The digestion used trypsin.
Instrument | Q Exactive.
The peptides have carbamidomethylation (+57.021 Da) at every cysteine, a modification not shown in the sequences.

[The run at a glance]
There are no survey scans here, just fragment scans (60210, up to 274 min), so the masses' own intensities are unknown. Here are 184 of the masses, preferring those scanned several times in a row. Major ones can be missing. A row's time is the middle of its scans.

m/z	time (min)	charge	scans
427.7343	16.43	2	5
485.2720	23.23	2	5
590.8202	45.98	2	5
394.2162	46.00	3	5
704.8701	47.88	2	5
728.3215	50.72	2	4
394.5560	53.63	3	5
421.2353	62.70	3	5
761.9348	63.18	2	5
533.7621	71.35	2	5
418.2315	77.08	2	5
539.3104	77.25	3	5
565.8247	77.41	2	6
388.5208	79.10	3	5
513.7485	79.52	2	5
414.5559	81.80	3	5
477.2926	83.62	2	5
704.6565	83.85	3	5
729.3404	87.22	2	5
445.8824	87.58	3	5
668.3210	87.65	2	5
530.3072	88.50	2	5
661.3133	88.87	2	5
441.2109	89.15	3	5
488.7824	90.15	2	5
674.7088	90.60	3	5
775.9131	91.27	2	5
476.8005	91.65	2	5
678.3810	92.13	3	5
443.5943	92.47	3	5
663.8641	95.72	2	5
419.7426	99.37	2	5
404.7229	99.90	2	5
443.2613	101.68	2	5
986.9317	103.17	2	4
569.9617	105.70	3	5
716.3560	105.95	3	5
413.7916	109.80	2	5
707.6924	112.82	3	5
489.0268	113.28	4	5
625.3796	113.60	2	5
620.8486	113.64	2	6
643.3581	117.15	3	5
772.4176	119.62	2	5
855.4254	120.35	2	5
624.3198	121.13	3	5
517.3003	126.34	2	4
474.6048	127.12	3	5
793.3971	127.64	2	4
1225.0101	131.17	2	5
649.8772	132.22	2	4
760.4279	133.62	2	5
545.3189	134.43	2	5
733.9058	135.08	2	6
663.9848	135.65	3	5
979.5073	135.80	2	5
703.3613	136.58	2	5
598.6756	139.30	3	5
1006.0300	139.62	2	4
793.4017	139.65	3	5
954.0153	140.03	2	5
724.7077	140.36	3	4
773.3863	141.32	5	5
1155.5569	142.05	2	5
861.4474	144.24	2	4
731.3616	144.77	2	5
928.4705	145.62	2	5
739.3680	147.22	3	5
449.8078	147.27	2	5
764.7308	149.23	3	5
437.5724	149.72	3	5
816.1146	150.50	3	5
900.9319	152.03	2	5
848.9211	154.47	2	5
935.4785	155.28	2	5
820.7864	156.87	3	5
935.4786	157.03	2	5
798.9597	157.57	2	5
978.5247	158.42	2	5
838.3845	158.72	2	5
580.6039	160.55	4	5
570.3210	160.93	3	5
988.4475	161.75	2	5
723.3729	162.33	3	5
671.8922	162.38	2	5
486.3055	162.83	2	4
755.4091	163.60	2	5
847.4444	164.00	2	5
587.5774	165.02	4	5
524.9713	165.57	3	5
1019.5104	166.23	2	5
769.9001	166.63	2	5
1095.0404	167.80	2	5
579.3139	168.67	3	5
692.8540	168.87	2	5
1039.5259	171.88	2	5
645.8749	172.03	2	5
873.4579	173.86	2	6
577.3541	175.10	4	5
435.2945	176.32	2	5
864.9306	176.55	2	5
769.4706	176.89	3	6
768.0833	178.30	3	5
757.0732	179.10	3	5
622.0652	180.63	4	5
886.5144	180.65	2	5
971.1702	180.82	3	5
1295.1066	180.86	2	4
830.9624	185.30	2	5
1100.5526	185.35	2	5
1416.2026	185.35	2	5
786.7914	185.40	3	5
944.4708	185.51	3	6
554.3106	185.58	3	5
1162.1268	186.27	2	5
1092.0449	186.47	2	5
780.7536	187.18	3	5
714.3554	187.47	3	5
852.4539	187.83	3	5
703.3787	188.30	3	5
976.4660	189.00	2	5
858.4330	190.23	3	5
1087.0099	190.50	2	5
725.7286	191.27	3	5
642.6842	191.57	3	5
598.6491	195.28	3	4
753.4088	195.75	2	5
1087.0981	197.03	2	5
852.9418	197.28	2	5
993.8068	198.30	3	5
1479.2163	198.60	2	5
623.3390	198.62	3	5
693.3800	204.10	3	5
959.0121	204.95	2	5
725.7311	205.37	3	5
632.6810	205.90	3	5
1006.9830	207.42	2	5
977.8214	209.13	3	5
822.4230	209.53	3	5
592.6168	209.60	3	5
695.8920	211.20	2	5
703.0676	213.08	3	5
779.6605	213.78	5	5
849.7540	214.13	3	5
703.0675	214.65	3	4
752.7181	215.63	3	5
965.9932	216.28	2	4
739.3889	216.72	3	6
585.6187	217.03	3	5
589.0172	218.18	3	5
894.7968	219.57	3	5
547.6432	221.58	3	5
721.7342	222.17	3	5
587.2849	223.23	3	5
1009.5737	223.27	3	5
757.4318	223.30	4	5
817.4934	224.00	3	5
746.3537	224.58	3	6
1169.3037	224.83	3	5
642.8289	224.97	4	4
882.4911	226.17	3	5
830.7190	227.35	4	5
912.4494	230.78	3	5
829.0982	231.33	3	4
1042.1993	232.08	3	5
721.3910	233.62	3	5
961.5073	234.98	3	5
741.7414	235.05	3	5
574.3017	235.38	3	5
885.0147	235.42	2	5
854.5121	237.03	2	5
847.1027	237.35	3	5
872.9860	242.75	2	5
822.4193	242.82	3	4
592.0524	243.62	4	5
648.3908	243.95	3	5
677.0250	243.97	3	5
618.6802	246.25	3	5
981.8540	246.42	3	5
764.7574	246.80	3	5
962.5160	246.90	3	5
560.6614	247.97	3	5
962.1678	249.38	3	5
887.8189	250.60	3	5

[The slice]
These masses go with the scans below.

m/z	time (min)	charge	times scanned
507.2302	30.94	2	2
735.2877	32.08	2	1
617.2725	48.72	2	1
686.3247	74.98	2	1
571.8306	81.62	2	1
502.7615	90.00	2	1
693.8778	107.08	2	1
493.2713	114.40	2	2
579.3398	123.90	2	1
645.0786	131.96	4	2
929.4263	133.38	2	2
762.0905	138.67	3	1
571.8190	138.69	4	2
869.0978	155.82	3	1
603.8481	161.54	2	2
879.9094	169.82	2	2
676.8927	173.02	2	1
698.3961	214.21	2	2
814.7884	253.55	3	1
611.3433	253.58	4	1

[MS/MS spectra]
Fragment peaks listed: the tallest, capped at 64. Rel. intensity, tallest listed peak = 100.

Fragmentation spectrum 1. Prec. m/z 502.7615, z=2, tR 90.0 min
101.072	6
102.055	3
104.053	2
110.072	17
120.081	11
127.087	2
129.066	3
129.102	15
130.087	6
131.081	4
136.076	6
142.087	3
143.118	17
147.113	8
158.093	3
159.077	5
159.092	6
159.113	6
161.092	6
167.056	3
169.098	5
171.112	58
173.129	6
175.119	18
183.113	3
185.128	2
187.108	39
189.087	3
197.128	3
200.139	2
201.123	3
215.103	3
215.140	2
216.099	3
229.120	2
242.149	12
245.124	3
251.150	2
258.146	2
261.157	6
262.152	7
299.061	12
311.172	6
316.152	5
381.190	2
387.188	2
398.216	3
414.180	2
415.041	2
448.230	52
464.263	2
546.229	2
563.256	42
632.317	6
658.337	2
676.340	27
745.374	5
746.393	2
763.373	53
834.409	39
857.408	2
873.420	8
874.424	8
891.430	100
ID: LGASLDWSR
Certainty: high, 99%
Runners-up: none found
Matched peaks: 175.12 is y1 | 262.15 is y2 | 448.23 is y3 | 563.26 is y4 | 676.34 is y5 | 763.37 is y6 | 834.41 is y7 | 891.43 is y8 | 171.11 is b2 | 242.15 is b3 | 158.09 is y1-NH3 | 245.12 is y2-NH3 | 546.23 is y4-NH3 | 873.42 is y8-H2O | 311.17 is b4-H2O | 143.12 is a2 | 101.07 is GA-CO internal | 129.07 is GA internal | 131.08 is AS-CO internal | 159.08 is AS internal | 173.13 is SL-CO internal | 183.11 is SL-H2O internal | 201.12 is SL internal | 216.10 is GAS internal | 229.12 is LD internal | 316.15 is SLD internal | 387.19 is ASLD internal | 159.09 is imm W | 874.42 is y8-H2O M+1

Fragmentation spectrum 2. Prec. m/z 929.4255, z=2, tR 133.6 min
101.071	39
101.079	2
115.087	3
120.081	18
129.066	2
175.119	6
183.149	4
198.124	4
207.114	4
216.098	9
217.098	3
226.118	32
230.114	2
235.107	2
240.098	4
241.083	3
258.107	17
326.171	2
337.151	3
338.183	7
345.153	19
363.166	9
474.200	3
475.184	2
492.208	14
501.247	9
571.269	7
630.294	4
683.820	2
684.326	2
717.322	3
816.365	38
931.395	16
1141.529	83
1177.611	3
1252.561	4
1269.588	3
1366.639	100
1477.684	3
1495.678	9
ID: FSQEPQPIDWEYYR
Certainty: high, 99%
Runners-up: none found
Matched peaks: 175.12 is y1 | 338.18 is y2 | 501.25 is y3 | 630.29 is y4 | 816.37 is y5 | 931.40 is y6 | 1141.53 is y8 | 571.27 is y8++ | 1269.59 is y9 | 1366.64 is y10 | 683.82 is y10++ | 1495.68 is y11 | 235.11 is b2 | 363.17 is b3 | 492.21 is b4 | 717.32 is b6 | 1252.56 is y9-NH3 | 1477.68 is y11-H2O | 217.10 is b2-H2O | 345.15 is b3-H2O | 474.20 is b4-H2O | 475.18 is b4-NH3 | 207.11 is a2 | 198.12 is PQ-CO internal | 216.10 is SQ internal | 226.12 is PQ internal | 230.11 is QE-CO internal | 240.10 is QE-H2O internal | 258.11 is QE internal | 326.17 is PID internal | 101.07 is imm Q | 120.08 is imm F | 684.33 is y10++ M+1

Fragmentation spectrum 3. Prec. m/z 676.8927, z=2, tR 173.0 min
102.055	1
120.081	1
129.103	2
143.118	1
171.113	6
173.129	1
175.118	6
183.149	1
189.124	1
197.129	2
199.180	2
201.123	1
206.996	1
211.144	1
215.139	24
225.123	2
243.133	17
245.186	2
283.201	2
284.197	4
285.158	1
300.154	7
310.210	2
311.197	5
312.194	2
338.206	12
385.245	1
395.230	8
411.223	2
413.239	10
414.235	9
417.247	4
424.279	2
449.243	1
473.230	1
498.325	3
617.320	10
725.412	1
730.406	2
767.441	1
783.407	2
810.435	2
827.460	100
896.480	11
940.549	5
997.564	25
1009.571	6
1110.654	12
ID: ELLGLPLAELER
Certainty: high, 99%
Runners-up: none found
Matched peaks: 175.12 is y1 | 417.25 is y3 | 617.32 is y5 | 730.41 is y6 | 827.46 is y7 | 414.24 is y7++ | 940.55 is y8 | 997.56 is y9 | 1110.65 is y10 | 243.13 is b2 | 413.24 is b4 | 810.44 is y7-NH3 | 225.12 is b2-H2O | 338.21 is b3-H2O | 395.23 is b4-H2O | 102.06 is a1 | 215.14 is a2 | 385.25 is a4 | 143.12 is LG-CO internal | 171.11 is LG internal | 183.15 is LP-CO internal | 211.14 is LP internal | 284.20 is LLG internal | 411.22 is PLAE internal

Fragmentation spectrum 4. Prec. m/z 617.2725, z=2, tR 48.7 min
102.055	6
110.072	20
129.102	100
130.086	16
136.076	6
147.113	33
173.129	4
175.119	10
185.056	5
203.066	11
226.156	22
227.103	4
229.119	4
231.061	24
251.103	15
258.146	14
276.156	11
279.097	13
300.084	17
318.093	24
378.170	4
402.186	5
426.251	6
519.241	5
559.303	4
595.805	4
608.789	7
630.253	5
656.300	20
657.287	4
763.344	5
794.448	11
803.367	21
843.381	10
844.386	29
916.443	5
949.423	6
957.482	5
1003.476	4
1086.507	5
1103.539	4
ID: DDSIFHNEEK
Certainty: high, 99%
Runners-up: none found
Matched peaks: 147.11 is y1 | 276.16 is y2 | 519.24 is y4 | 656.30 is y5 | 803.37 is y6 | 402.19 is y6++ | 916.44 is y7 | 1003.48 is y8 | 231.06 is b2 | 318.09 is b3 | 129.10 is y1-H2O | 130.09 is y1-NH3 | 258.15 is y2-H2O | 300.08 is b3-H2O | 203.07 is a2 | 102.06 is imm E | 110.07 is imm H

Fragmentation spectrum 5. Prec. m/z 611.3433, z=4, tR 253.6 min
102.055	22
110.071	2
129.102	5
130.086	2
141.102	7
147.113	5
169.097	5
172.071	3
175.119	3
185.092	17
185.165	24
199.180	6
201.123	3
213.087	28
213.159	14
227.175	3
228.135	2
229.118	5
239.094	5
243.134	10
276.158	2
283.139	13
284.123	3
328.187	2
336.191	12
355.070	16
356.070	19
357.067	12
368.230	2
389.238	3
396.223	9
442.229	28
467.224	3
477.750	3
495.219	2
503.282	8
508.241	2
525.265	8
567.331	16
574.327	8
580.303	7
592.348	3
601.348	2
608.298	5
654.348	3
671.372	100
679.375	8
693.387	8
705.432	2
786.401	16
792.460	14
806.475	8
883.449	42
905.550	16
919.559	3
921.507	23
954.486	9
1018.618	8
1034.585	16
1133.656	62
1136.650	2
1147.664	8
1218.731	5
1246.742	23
ID: VLDTIHLLLDLLEAPDPANLEK
Certainty: high, 99%
Runners-up: none found
Matched peaks: 147.11 is y1 | 276.16 is y2 | 389.24 is y3 | 503.28 is y4 | 574.33 is y5 | 671.37 is y6 | 336.19 is y6++ | 786.40 is y7 | 883.45 is y8 | 442.23 is y8++ | 954.49 is y9 | 477.75 is y9++ | 213.16 is b2 | 328.19 is b3 | 679.38 is b6 | 792.46 is b7 | 905.55 is b8 | 1018.62 is b9 | 1133.66 is b10 | 567.33 is b10++ | 1246.74 is b11 | 129.10 is y1-H2O | 130.09 is y1-NH3 | 654.35 is y6-NH3 | 185.17 is a2 | 141.10 is AP-CO internal | 169.10 is AP internal | 185.09 is PD-CO internal | 199.18 is LL-CO internal | 201.12 is LD-CO internal | 213.09 is PD internal | 227.18 is LL internal | 228.14 is NL internal | 229.12 is LD internal | 243.13 is LE internal | 283.14 is PAN internal | 284.12 is APD internal | 396.22 is PANL internal | 467.22 is DTIH internal | 495.22 is PDPAN internal | 525.27 is PANLE internal | 102.06 is imm E | 110.07 is imm H

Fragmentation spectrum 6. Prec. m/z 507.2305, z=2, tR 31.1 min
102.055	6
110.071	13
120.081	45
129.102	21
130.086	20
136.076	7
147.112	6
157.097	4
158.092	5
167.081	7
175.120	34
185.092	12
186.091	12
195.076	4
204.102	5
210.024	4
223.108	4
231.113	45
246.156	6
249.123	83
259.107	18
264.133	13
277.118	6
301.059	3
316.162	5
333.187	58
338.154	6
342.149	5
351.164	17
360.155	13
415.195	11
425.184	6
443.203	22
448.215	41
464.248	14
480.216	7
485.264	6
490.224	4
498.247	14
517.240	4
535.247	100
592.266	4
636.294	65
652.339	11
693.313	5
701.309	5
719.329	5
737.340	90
ID: EFTTSDSAR
Certainty: high, 99%
Runners-up: none found
Matched peaks: 175.12 is y1 | 246.16 is y2 | 333.19 is y3 | 448.22 is y4 | 535.25 is y5 | 636.29 is y6 | 737.34 is y7 | 277.12 is b2 | 158.09 is y1-NH3 | 316.16 is y3-NH3 | 517.24 is y5-H2O | 719.33 is y7-H2O | 259.11 is b2-H2O | 360.16 is b3-H2O | 102.06 is a1 | 249.12 is a2 | 120.08 is imm F

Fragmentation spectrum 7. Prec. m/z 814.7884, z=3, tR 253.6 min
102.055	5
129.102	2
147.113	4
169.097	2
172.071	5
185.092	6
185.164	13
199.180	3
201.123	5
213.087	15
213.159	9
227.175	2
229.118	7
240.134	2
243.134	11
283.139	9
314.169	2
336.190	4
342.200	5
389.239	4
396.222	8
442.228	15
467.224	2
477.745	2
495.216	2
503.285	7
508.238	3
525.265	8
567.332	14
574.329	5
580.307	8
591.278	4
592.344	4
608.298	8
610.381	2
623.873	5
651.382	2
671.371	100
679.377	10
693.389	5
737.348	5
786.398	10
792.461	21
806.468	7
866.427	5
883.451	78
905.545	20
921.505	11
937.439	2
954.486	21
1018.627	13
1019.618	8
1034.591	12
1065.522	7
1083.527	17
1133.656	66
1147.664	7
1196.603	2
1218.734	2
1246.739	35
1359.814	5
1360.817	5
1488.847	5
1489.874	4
The same neutral mass as scan 5, at another charge and at about the same time. Shared peaks include that scan's y4, y6, y6++, y7, y8, y8++, y9 and y9++.
ID: VLDTIHLLLDLLEAPDPANLEK
Certainty: high, 99%
Runners-up: none found
Matched peaks: 147.11 is y1 | 389.24 is y3 | 503.29 is y4 | 671.37 is y6 | 336.19 is y6++ | 786.40 is y7 | 883.45 is y8 | 442.23 is y8++ | 954.49 is y9 | 477.75 is y9++ | 1083.53 is y10 | 1196.60 is y11 | 213.16 is b2 | 679.38 is b6 | 792.46 is b7 | 905.55 is b8 | 1018.63 is b9 | 1133.66 is b10 | 567.33 is b10++ | 1246.74 is b11 | 623.87 is b11++ | 1359.81 is b12 | 129.10 is y1-H2O | 866.43 is y8-NH3 | 1065.52 is y10-H2O | 185.16 is a2 | 651.38 is a6 | 169.10 is AP internal | 185.09 is PD-CO internal | 199.18 is LL-CO internal | 201.12 is LD-CO internal | 213.09 is PD internal | 227.18 is LL internal | 229.12 is LD internal | 243.13 is LE internal | 283.14 is PAN internal | 314.17 is LEA internal | 342.20 is LLD internal | 396.22 is PANL internal | 467.22 is DTIH internal | 495.22 is PDPAN internal | 525.27 is PANLE internal | 102.06 is imm E | 1360.82 is b12 M+1

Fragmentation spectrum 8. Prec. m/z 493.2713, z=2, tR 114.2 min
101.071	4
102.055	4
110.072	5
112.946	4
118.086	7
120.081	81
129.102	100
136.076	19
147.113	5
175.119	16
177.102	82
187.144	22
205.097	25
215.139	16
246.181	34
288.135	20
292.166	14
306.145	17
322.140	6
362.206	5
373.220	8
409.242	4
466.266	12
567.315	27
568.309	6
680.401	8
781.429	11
ID: GFTITGYKV
Certainty: high, 99%
Runners-up: none found
Matched peaks: 118.09 is y1 | 246.18 is y2 | 409.24 is y3 | 466.27 is y4 | 567.32 is y5 | 680.40 is y6 | 205.10 is b2 | 306.15 is b3 | 288.14 is b3-H2O | 177.10 is a2 | 187.14 is TI-CO internal | 215.14 is TI internal | 292.17 is YK internal | 322.14 is TGY internal | 362.21 is FTI internal | 120.08 is imm F | 136.08 is imm Y

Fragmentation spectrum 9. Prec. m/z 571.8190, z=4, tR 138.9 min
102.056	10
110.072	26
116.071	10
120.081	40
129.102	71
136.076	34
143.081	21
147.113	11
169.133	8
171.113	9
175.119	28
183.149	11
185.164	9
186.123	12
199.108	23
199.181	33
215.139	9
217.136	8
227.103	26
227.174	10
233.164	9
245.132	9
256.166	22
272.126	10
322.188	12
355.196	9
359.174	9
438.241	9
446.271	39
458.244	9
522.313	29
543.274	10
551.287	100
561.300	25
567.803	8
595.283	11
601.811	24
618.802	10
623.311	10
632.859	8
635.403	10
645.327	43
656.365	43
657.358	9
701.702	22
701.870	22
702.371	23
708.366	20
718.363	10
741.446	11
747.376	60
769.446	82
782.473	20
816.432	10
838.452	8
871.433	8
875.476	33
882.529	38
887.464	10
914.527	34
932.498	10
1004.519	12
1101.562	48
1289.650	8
ID: LLDKGEIIISTPEKWDALSR
Certainty: high, 99%
Runners-up: none found
Matched peaks: 175.12 is y1 | 446.27 is y4 | 561.30 is y5 | 747.38 is y6 | 875.48 is y7 | 438.24 is y7++ | 1004.52 is y8 | 1101.56 is y9 | 551.29 is y9++ | 601.81 is y10++ | 1289.65 is y11 | 645.33 is y11++ | 701.87 is y12++ | 227.17 is b2 | 656.37 is b6 | 769.45 is b7 | 882.53 is b8 | 199.18 is a2 | 741.45 is a7 | 171.11 is TP-CO internal | 186.12 is KG internal | 199.11 is TP internal | 227.10 is PE internal | 355.20 is PEK internal | 102.06 is imm E | 702.37 is y12++ M+1

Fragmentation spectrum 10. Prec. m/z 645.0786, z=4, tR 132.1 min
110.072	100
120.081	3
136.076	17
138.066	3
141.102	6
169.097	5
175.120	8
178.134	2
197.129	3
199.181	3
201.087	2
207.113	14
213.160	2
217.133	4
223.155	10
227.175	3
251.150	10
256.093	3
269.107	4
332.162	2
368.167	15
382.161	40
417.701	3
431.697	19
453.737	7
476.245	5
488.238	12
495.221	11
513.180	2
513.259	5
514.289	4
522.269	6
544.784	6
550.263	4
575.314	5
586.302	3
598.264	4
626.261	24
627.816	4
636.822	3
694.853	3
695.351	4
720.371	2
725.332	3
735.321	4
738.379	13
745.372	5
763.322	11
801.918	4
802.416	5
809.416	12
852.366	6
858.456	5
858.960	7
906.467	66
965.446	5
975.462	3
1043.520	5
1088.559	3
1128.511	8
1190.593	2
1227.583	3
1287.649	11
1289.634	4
ID: HIEDMHVLITTPFHPAYVSAE(me)R
Certainty: fairly high, 85%
Runners-up: none found
Matched peaks: 175.12 is y1 | 476.25 is y4 | 575.31 is y5 | 738.38 is y6 | 809.42 is y7 | 906.47 is y8 | 453.74 is y8++ | 1043.52 is y9 | 522.27 is y9++ | 1190.59 is y10 | 1287.65 is y11 | 694.85 is y12++ | 745.37 is y13++ | 801.92 is y14++ | 858.46 is y15++ | 251.15 is b2 | 495.22 is b4 | 626.26 is b5 | 763.32 is b6 | 382.16 is b6++ | 431.70 is b7++ | 975.46 is b8 | 488.24 is b8++ | 1088.56 is b9 | 544.78 is b9++ | 720.37 is y6-H2O | 513.26 is y9-H2O++ | 586.30 is b10-H2O++ | 636.82 is b11-H2O++ | 223.16 is a2 | 598.26 is a5 | 735.32 is a6 | 141.10 is PA-CO internal | 169.10 is PA internal | 199.18 is LI-CO internal | 213.16 is VL internal | 227.18 is LI internal | 269.11 is MH internal | 332.16 is PAY internal | 110.07 is imm H | 120.08 is imm F | 136.08 is imm Y | 695.35 is y12++ M+1 | 802.42 is y14++ M+1 | 858.96 is y15++ M+1

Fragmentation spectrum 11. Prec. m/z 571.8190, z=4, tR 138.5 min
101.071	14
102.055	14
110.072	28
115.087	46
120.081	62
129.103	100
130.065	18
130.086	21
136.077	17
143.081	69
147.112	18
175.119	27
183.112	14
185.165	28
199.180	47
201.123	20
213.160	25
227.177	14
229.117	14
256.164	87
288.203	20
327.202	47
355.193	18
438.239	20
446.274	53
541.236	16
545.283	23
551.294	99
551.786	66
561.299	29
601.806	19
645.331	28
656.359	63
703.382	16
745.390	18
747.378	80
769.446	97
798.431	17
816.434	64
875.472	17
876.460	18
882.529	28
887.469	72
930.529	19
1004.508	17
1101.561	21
The same precursor as scan 9 and at about the same time. Shared peaks include that scan's y6, y7, y7++, y8, y9, y9++, y10++ and y11++.
ID: LLDKGEIIISTPEKWDALSR
Certainty: high, 99%
Runners-up: none found
Matched peaks: 175.12 is y1 | 446.27 is y4 | 561.30 is y5 | 747.38 is y6 | 875.47 is y7 | 438.24 is y7++ | 1004.51 is y8 | 1101.56 is y9 | 551.29 is y9++ | 601.81 is y10++ | 645.33 is y11++ | 227.18 is b2 | 656.36 is b6 | 769.45 is b7 | 882.53 is b8 | 199.18 is a2 | 102.06 is imm E

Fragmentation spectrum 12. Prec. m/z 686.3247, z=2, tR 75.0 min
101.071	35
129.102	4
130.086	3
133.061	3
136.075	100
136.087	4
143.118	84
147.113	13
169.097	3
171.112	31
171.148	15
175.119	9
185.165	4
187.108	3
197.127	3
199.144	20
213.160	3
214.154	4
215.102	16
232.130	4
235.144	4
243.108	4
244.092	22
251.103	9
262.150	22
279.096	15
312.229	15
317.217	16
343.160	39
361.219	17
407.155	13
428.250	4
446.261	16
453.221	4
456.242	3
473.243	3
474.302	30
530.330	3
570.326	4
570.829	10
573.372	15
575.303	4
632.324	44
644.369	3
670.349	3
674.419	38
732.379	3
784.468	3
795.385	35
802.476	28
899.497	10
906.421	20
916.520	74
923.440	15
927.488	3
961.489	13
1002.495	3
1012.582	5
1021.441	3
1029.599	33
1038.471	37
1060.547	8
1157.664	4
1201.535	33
ID: AVYDQYGEEGLK
Certainty: high, 99%
Runners-up: none found
Matched peaks: 147.11 is y1 | 317.22 is y3 | 446.26 is y4 | 575.30 is y5 | 632.32 is y6 | 795.39 is y7 | 923.44 is y8 | 1038.47 is y9 | 1201.54 is y10 | 171.11 is b2 | 129.10 is y1-H2O | 130.09 is y1-NH3 | 428.25 is y4-H2O | 906.42 is y8-NH3 | 453.22 is y8-H2O++ | 1021.44 is y9-NH3 | 143.12 is a2 | 244.09 is DQ internal | 251.10 is YD-CO internal | 279.10 is YD internal | 407.16 is YDQ internal | 101.07 is imm Q | 136.08 is imm Y

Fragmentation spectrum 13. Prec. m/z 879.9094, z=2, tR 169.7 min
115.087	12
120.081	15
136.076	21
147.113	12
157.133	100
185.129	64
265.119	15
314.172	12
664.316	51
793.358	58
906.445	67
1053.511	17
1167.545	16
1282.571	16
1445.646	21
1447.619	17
ID: no reliable match

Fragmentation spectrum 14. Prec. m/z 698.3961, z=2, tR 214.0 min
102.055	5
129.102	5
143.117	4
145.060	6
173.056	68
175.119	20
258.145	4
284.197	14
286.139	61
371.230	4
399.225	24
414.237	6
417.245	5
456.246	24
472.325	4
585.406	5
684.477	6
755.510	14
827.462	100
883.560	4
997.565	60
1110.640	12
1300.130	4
Compared with scan 3, the neutral mass is about 43.01 Da heavier. The peaks in common include scan 3's y1, y3, y7, y7++, y9 and y10. Shifted by that mass: that scan's b2 to 286.14, b4 to 456.25.
ID: (carb)-ELLGLPLAELER
Certainty: fairly high, 90%
Runners-up: none found
Matched peaks: 175.12 is y1 | 417.25 is y3 | 827.46 is y7 | 414.24 is y7++ | 997.57 is y9 | 1110.64 is y10 | 173.06 is b1 | 286.14 is b2 | 399.23 is b3 | 456.25 is b4 | 145.06 is a1 | 258.15 is a2 | 371.23 is a3 | 284.20 is LLG internal | 102.06 is imm E

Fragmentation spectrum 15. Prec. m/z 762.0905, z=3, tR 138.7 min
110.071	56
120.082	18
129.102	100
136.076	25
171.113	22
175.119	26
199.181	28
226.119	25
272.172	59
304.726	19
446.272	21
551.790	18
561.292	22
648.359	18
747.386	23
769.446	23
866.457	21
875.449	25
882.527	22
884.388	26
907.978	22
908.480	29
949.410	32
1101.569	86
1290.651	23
Same neutral mass as scan 9, in a different charge state and at about the same time. Shared peaks include scan 9's b7, b8, y1, y4, y5 and y9.
ID: LLDKGEIIISTPEKWDALSR
Certainty: fairly high, 90%
Runners-up: none found
Matched peaks: 175.12 is y1 | 446.27 is y4 | 561.29 is y5 | 1101.57 is y9 | 907.98 is y16++ | 648.36 is y17+++ | 769.45 is b7 | 882.53 is b8 | 199.18 is a2 | 908.48 is y16++ M+1

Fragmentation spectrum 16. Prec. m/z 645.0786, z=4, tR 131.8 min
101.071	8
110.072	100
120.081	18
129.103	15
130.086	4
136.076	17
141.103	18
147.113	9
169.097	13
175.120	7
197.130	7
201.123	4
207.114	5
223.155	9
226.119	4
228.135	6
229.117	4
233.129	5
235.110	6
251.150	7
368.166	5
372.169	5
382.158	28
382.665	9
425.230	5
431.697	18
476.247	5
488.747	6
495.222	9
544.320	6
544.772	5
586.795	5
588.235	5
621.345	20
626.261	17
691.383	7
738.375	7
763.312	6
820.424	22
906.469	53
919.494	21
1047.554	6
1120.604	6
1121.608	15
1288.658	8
ID: HIEDMHVLITTPFHPAYVSAE(me)R
Certainty: low, 40%
Runners-up: none found
Matched peaks: 175.12 is y1 | 476.25 is y4 | 738.38 is y6 | 906.47 is y8 | 251.15 is b2 | 495.22 is b4 | 626.26 is b5 | 763.31 is b6 | 382.16 is b6++ | 431.70 is b7++ | 544.77 is b9++ | 586.80 is y10-H2O++ | 223.16 is a2 | 141.10 is PA-CO internal | 169.10 is PA internal | 110.07 is imm H | 120.08 is imm F | 136.08 is imm Y

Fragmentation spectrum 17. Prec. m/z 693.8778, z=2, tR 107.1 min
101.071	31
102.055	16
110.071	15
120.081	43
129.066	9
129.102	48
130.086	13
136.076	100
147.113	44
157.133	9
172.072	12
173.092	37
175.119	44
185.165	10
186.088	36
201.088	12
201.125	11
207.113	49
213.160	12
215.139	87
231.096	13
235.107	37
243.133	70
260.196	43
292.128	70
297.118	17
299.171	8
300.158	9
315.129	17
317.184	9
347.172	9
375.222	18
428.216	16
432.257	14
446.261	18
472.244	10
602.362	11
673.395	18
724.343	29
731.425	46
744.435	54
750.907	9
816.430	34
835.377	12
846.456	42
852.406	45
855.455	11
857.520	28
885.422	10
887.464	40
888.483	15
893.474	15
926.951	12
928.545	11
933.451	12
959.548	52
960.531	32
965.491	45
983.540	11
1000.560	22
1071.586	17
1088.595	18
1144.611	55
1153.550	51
ID: IEGQLDSGIVDIK
Certainty: high, 99%
Runners-up: none found
Matched peaks: 147.11 is y1 | 260.20 is y2 | 375.22 is y3 | 731.43 is y7 | 846.46 is y8 | 959.55 is y9 | 1144.61 is y11 | 243.13 is b2 | 300.16 is b3 | 428.22 is b4 | 129.10 is y1-H2O | 130.09 is y1-NH3 | 215.14 is a2 | 297.12 is EGQ-H2O internal | 299.17 is GQL internal | 315.13 is EGQ internal | 101.07 is imm Q | 102.06 is imm E

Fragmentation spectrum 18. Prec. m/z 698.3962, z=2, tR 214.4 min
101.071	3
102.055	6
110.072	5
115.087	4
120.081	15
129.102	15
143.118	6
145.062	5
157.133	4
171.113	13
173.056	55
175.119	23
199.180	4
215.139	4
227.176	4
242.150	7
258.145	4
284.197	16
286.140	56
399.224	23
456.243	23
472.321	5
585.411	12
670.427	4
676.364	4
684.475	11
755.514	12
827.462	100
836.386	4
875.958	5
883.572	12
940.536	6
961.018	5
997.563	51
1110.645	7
Same precursor as scan 14 and at about the same time. Shared peaks include that scan's b1, b2, b3, b4, y1, y7, y9 and y10.
ID: (carb)-ELLGLPLAELER
Certainty: fairly high, 90%
Runners-up: none found
Matched peaks: 175.12 is y1 | 827.46 is y7 | 940.54 is y8 | 997.56 is y9 | 1110.65 is y10 | 173.06 is b1 | 286.14 is b2 | 399.22 is b3 | 456.24 is b4 | 145.06 is a1 | 258.15 is a2 | 143.12 is LG-CO internal | 171.11 is LG internal | 199.18 is LL-CO internal | 227.18 is LL internal | 284.20 is LLG internal | 102.06 is imm E

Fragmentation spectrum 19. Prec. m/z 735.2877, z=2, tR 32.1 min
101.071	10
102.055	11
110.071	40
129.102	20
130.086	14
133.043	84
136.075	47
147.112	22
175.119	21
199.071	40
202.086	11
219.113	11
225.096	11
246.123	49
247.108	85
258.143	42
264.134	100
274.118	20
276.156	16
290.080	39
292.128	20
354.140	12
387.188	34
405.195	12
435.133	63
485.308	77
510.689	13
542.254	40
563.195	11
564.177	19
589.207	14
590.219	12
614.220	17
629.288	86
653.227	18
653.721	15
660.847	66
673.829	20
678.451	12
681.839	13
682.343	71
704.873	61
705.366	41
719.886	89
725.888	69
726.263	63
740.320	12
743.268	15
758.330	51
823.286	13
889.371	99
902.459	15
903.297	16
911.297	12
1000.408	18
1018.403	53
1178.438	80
ID: QYCEMESHEEK
Certainty: high, 99%
Runners-up: none found
Matched peaks: 147.11 is y1 | 276.16 is y2 | 405.20 is y3 | 542.25 is y4 | 629.29 is y5 | 758.33 is y6 | 889.37 is y7 | 1018.40 is y8 | 1178.44 is y9 | 292.13 is b2 | 129.10 is y1-H2O | 130.09 is y1-NH3 | 258.14 is y2-H2O | 387.19 is y3-H2O | 740.32 is y6-H2O | 1000.41 is y8-H2O | 274.12 is b2-H2O | 435.13 is b3-NH3 | 563.20 is b4-H2O | 564.18 is b4-NH3 | 911.30 is b7-NH3 | 589.21 is b9-NH3++ | 653.23 is b10-H2O++ | 653.72 is b10-NH3++ | 101.07 is a1 | 264.13 is a2 | 225.10 is SH internal | 290.08 is CE internal | 354.14 is ESH internal | 102.06 is imm E | 110.07 is imm H | 133.04 is imm C(cam) | 136.08 is imm Y

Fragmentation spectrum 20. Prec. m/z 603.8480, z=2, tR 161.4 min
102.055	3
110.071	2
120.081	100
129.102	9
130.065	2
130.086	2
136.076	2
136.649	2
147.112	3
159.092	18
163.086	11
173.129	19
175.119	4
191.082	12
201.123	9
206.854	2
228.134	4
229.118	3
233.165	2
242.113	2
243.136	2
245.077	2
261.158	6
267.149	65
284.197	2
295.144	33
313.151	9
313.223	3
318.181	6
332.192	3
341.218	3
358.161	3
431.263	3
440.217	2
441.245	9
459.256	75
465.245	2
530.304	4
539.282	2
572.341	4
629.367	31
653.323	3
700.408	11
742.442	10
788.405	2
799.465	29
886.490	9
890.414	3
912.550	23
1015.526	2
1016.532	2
ID: FFLGIGLPGSAK
Certainty: high, 99%
Runners-up: none found
Matched peaks: 147.11 is y1 | 459.26 is y5 | 572.34 is y6 | 629.37 is y7 | 742.44 is y8 | 799.47 is y9 | 912.55 is y10 | 530.30 is y11++ | 295.14 is b2 | 465.25 is b4 | 129.10 is y1-H2O | 130.09 is y1-NH3 | 201.12 is y2-NH3 | 441.25 is y5-H2O | 267.15 is a2 | 228.13 is GIG internal | 233.17 is FL-CO internal | 242.11 is PGS internal | 261.16 is FL internal | 284.20 is LGI internal | 313.15 is PGSA internal | 318.18 is FLG internal | 341.22 is LGIG internal | 431.26 is FLGI internal | 120.08 is imm F

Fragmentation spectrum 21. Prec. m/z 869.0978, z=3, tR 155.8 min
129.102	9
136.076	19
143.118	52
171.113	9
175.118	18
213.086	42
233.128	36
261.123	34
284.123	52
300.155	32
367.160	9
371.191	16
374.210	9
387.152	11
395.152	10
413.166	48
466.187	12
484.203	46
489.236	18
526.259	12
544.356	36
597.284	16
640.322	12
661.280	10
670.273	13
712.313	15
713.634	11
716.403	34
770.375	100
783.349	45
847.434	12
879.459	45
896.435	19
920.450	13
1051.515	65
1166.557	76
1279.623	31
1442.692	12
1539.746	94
ID: AVPDAEAIDALPYIDGDYGDAAVKR
Certainty: fairly high, 90%
Runners-up: none found
Matched peaks: 175.12 is y1 | 544.36 is y5 | 716.40 is y7 | 879.46 is y8 | 1051.52 is y10 | 526.26 is y10++ | 1166.56 is y11 | 1279.62 is y12 | 640.32 is y12++ | 1442.69 is y13 | 1539.75 is y14 | 770.38 is y14++ | 171.11 is b2 | 489.24 is y9-NH3++ | 143.12 is a2 | 213.09 is PD internal | 233.13 is PY-CO internal | 261.12 is PY internal | 284.12 is PDA internal | 300.16 is AID internal | 371.19 is AIDA internal | 387.15 is DAEA internal | 413.17 is PDAE internal | 484.20 is PDAEA internal | 597.28 is PDAEAI internal | 661.28 is PYIDGD internal | 136.08 is imm Y

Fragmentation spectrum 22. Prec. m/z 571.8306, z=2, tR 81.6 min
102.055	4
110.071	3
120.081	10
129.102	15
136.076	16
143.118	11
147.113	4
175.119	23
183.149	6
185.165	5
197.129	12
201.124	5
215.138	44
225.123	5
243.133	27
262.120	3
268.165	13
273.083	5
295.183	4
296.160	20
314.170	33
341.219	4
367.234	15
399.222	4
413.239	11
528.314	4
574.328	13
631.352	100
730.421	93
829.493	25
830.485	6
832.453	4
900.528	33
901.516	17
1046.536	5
ID: ELAVVGGTGALR
Certainty: high, 99%
Runners-up: none found
Matched peaks: 175.12 is y1 | 574.33 is y6 | 631.35 is y7 | 730.42 is y8 | 829.49 is y9 | 900.53 is y10 | 243.13 is b2 | 314.17 is b3 | 413.24 is b4 | 225.12 is b2-H2O | 296.16 is b3-H2O | 102.06 is a1 | 215.14 is a2

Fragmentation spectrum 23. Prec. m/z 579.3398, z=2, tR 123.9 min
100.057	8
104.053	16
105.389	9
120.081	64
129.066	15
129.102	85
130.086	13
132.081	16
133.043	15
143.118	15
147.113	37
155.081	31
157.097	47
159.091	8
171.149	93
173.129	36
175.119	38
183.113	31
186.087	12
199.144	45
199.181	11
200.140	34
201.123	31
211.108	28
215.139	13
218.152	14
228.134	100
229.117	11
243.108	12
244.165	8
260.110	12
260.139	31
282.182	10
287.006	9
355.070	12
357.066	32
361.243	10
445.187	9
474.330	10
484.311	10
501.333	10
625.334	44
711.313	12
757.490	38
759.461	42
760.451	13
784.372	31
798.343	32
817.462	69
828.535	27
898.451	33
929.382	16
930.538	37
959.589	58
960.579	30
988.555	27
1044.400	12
ID: unknown

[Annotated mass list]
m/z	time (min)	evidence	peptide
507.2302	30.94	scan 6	EFTTSDSAR
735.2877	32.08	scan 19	QYCEMESHEEK
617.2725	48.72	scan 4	DDSIFHNEEK
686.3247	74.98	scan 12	AVYDQYGEEGLK
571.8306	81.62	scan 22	ELAVVGGTGALR
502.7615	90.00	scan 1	LGASLDWSR
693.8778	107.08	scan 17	IEGQLDSGIVDIK
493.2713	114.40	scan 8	GFTITGYKV
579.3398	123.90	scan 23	unassigned
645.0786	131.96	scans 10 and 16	HIEDMHVLITTPFHPAYVSAE(me)R
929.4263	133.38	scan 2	FSQEPQPIDWEYYR
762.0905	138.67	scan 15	LLDKGEIIISTPEKWDALSR
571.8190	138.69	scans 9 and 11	LLDKGEIIISTPEKWDALSR
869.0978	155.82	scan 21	AVPDAEAIDALPYIDGDYGDAAVKR
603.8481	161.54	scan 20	FFLGIGLPGSAK
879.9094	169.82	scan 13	unassigned
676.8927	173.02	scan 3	ELLGLPLAELER
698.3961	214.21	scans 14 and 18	(carb)-ELLGLPLAELER
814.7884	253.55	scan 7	VLDTIHLLLDLLEAPDPANLEK
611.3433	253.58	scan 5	VLDTIHLLLDLLEAPDPANLEK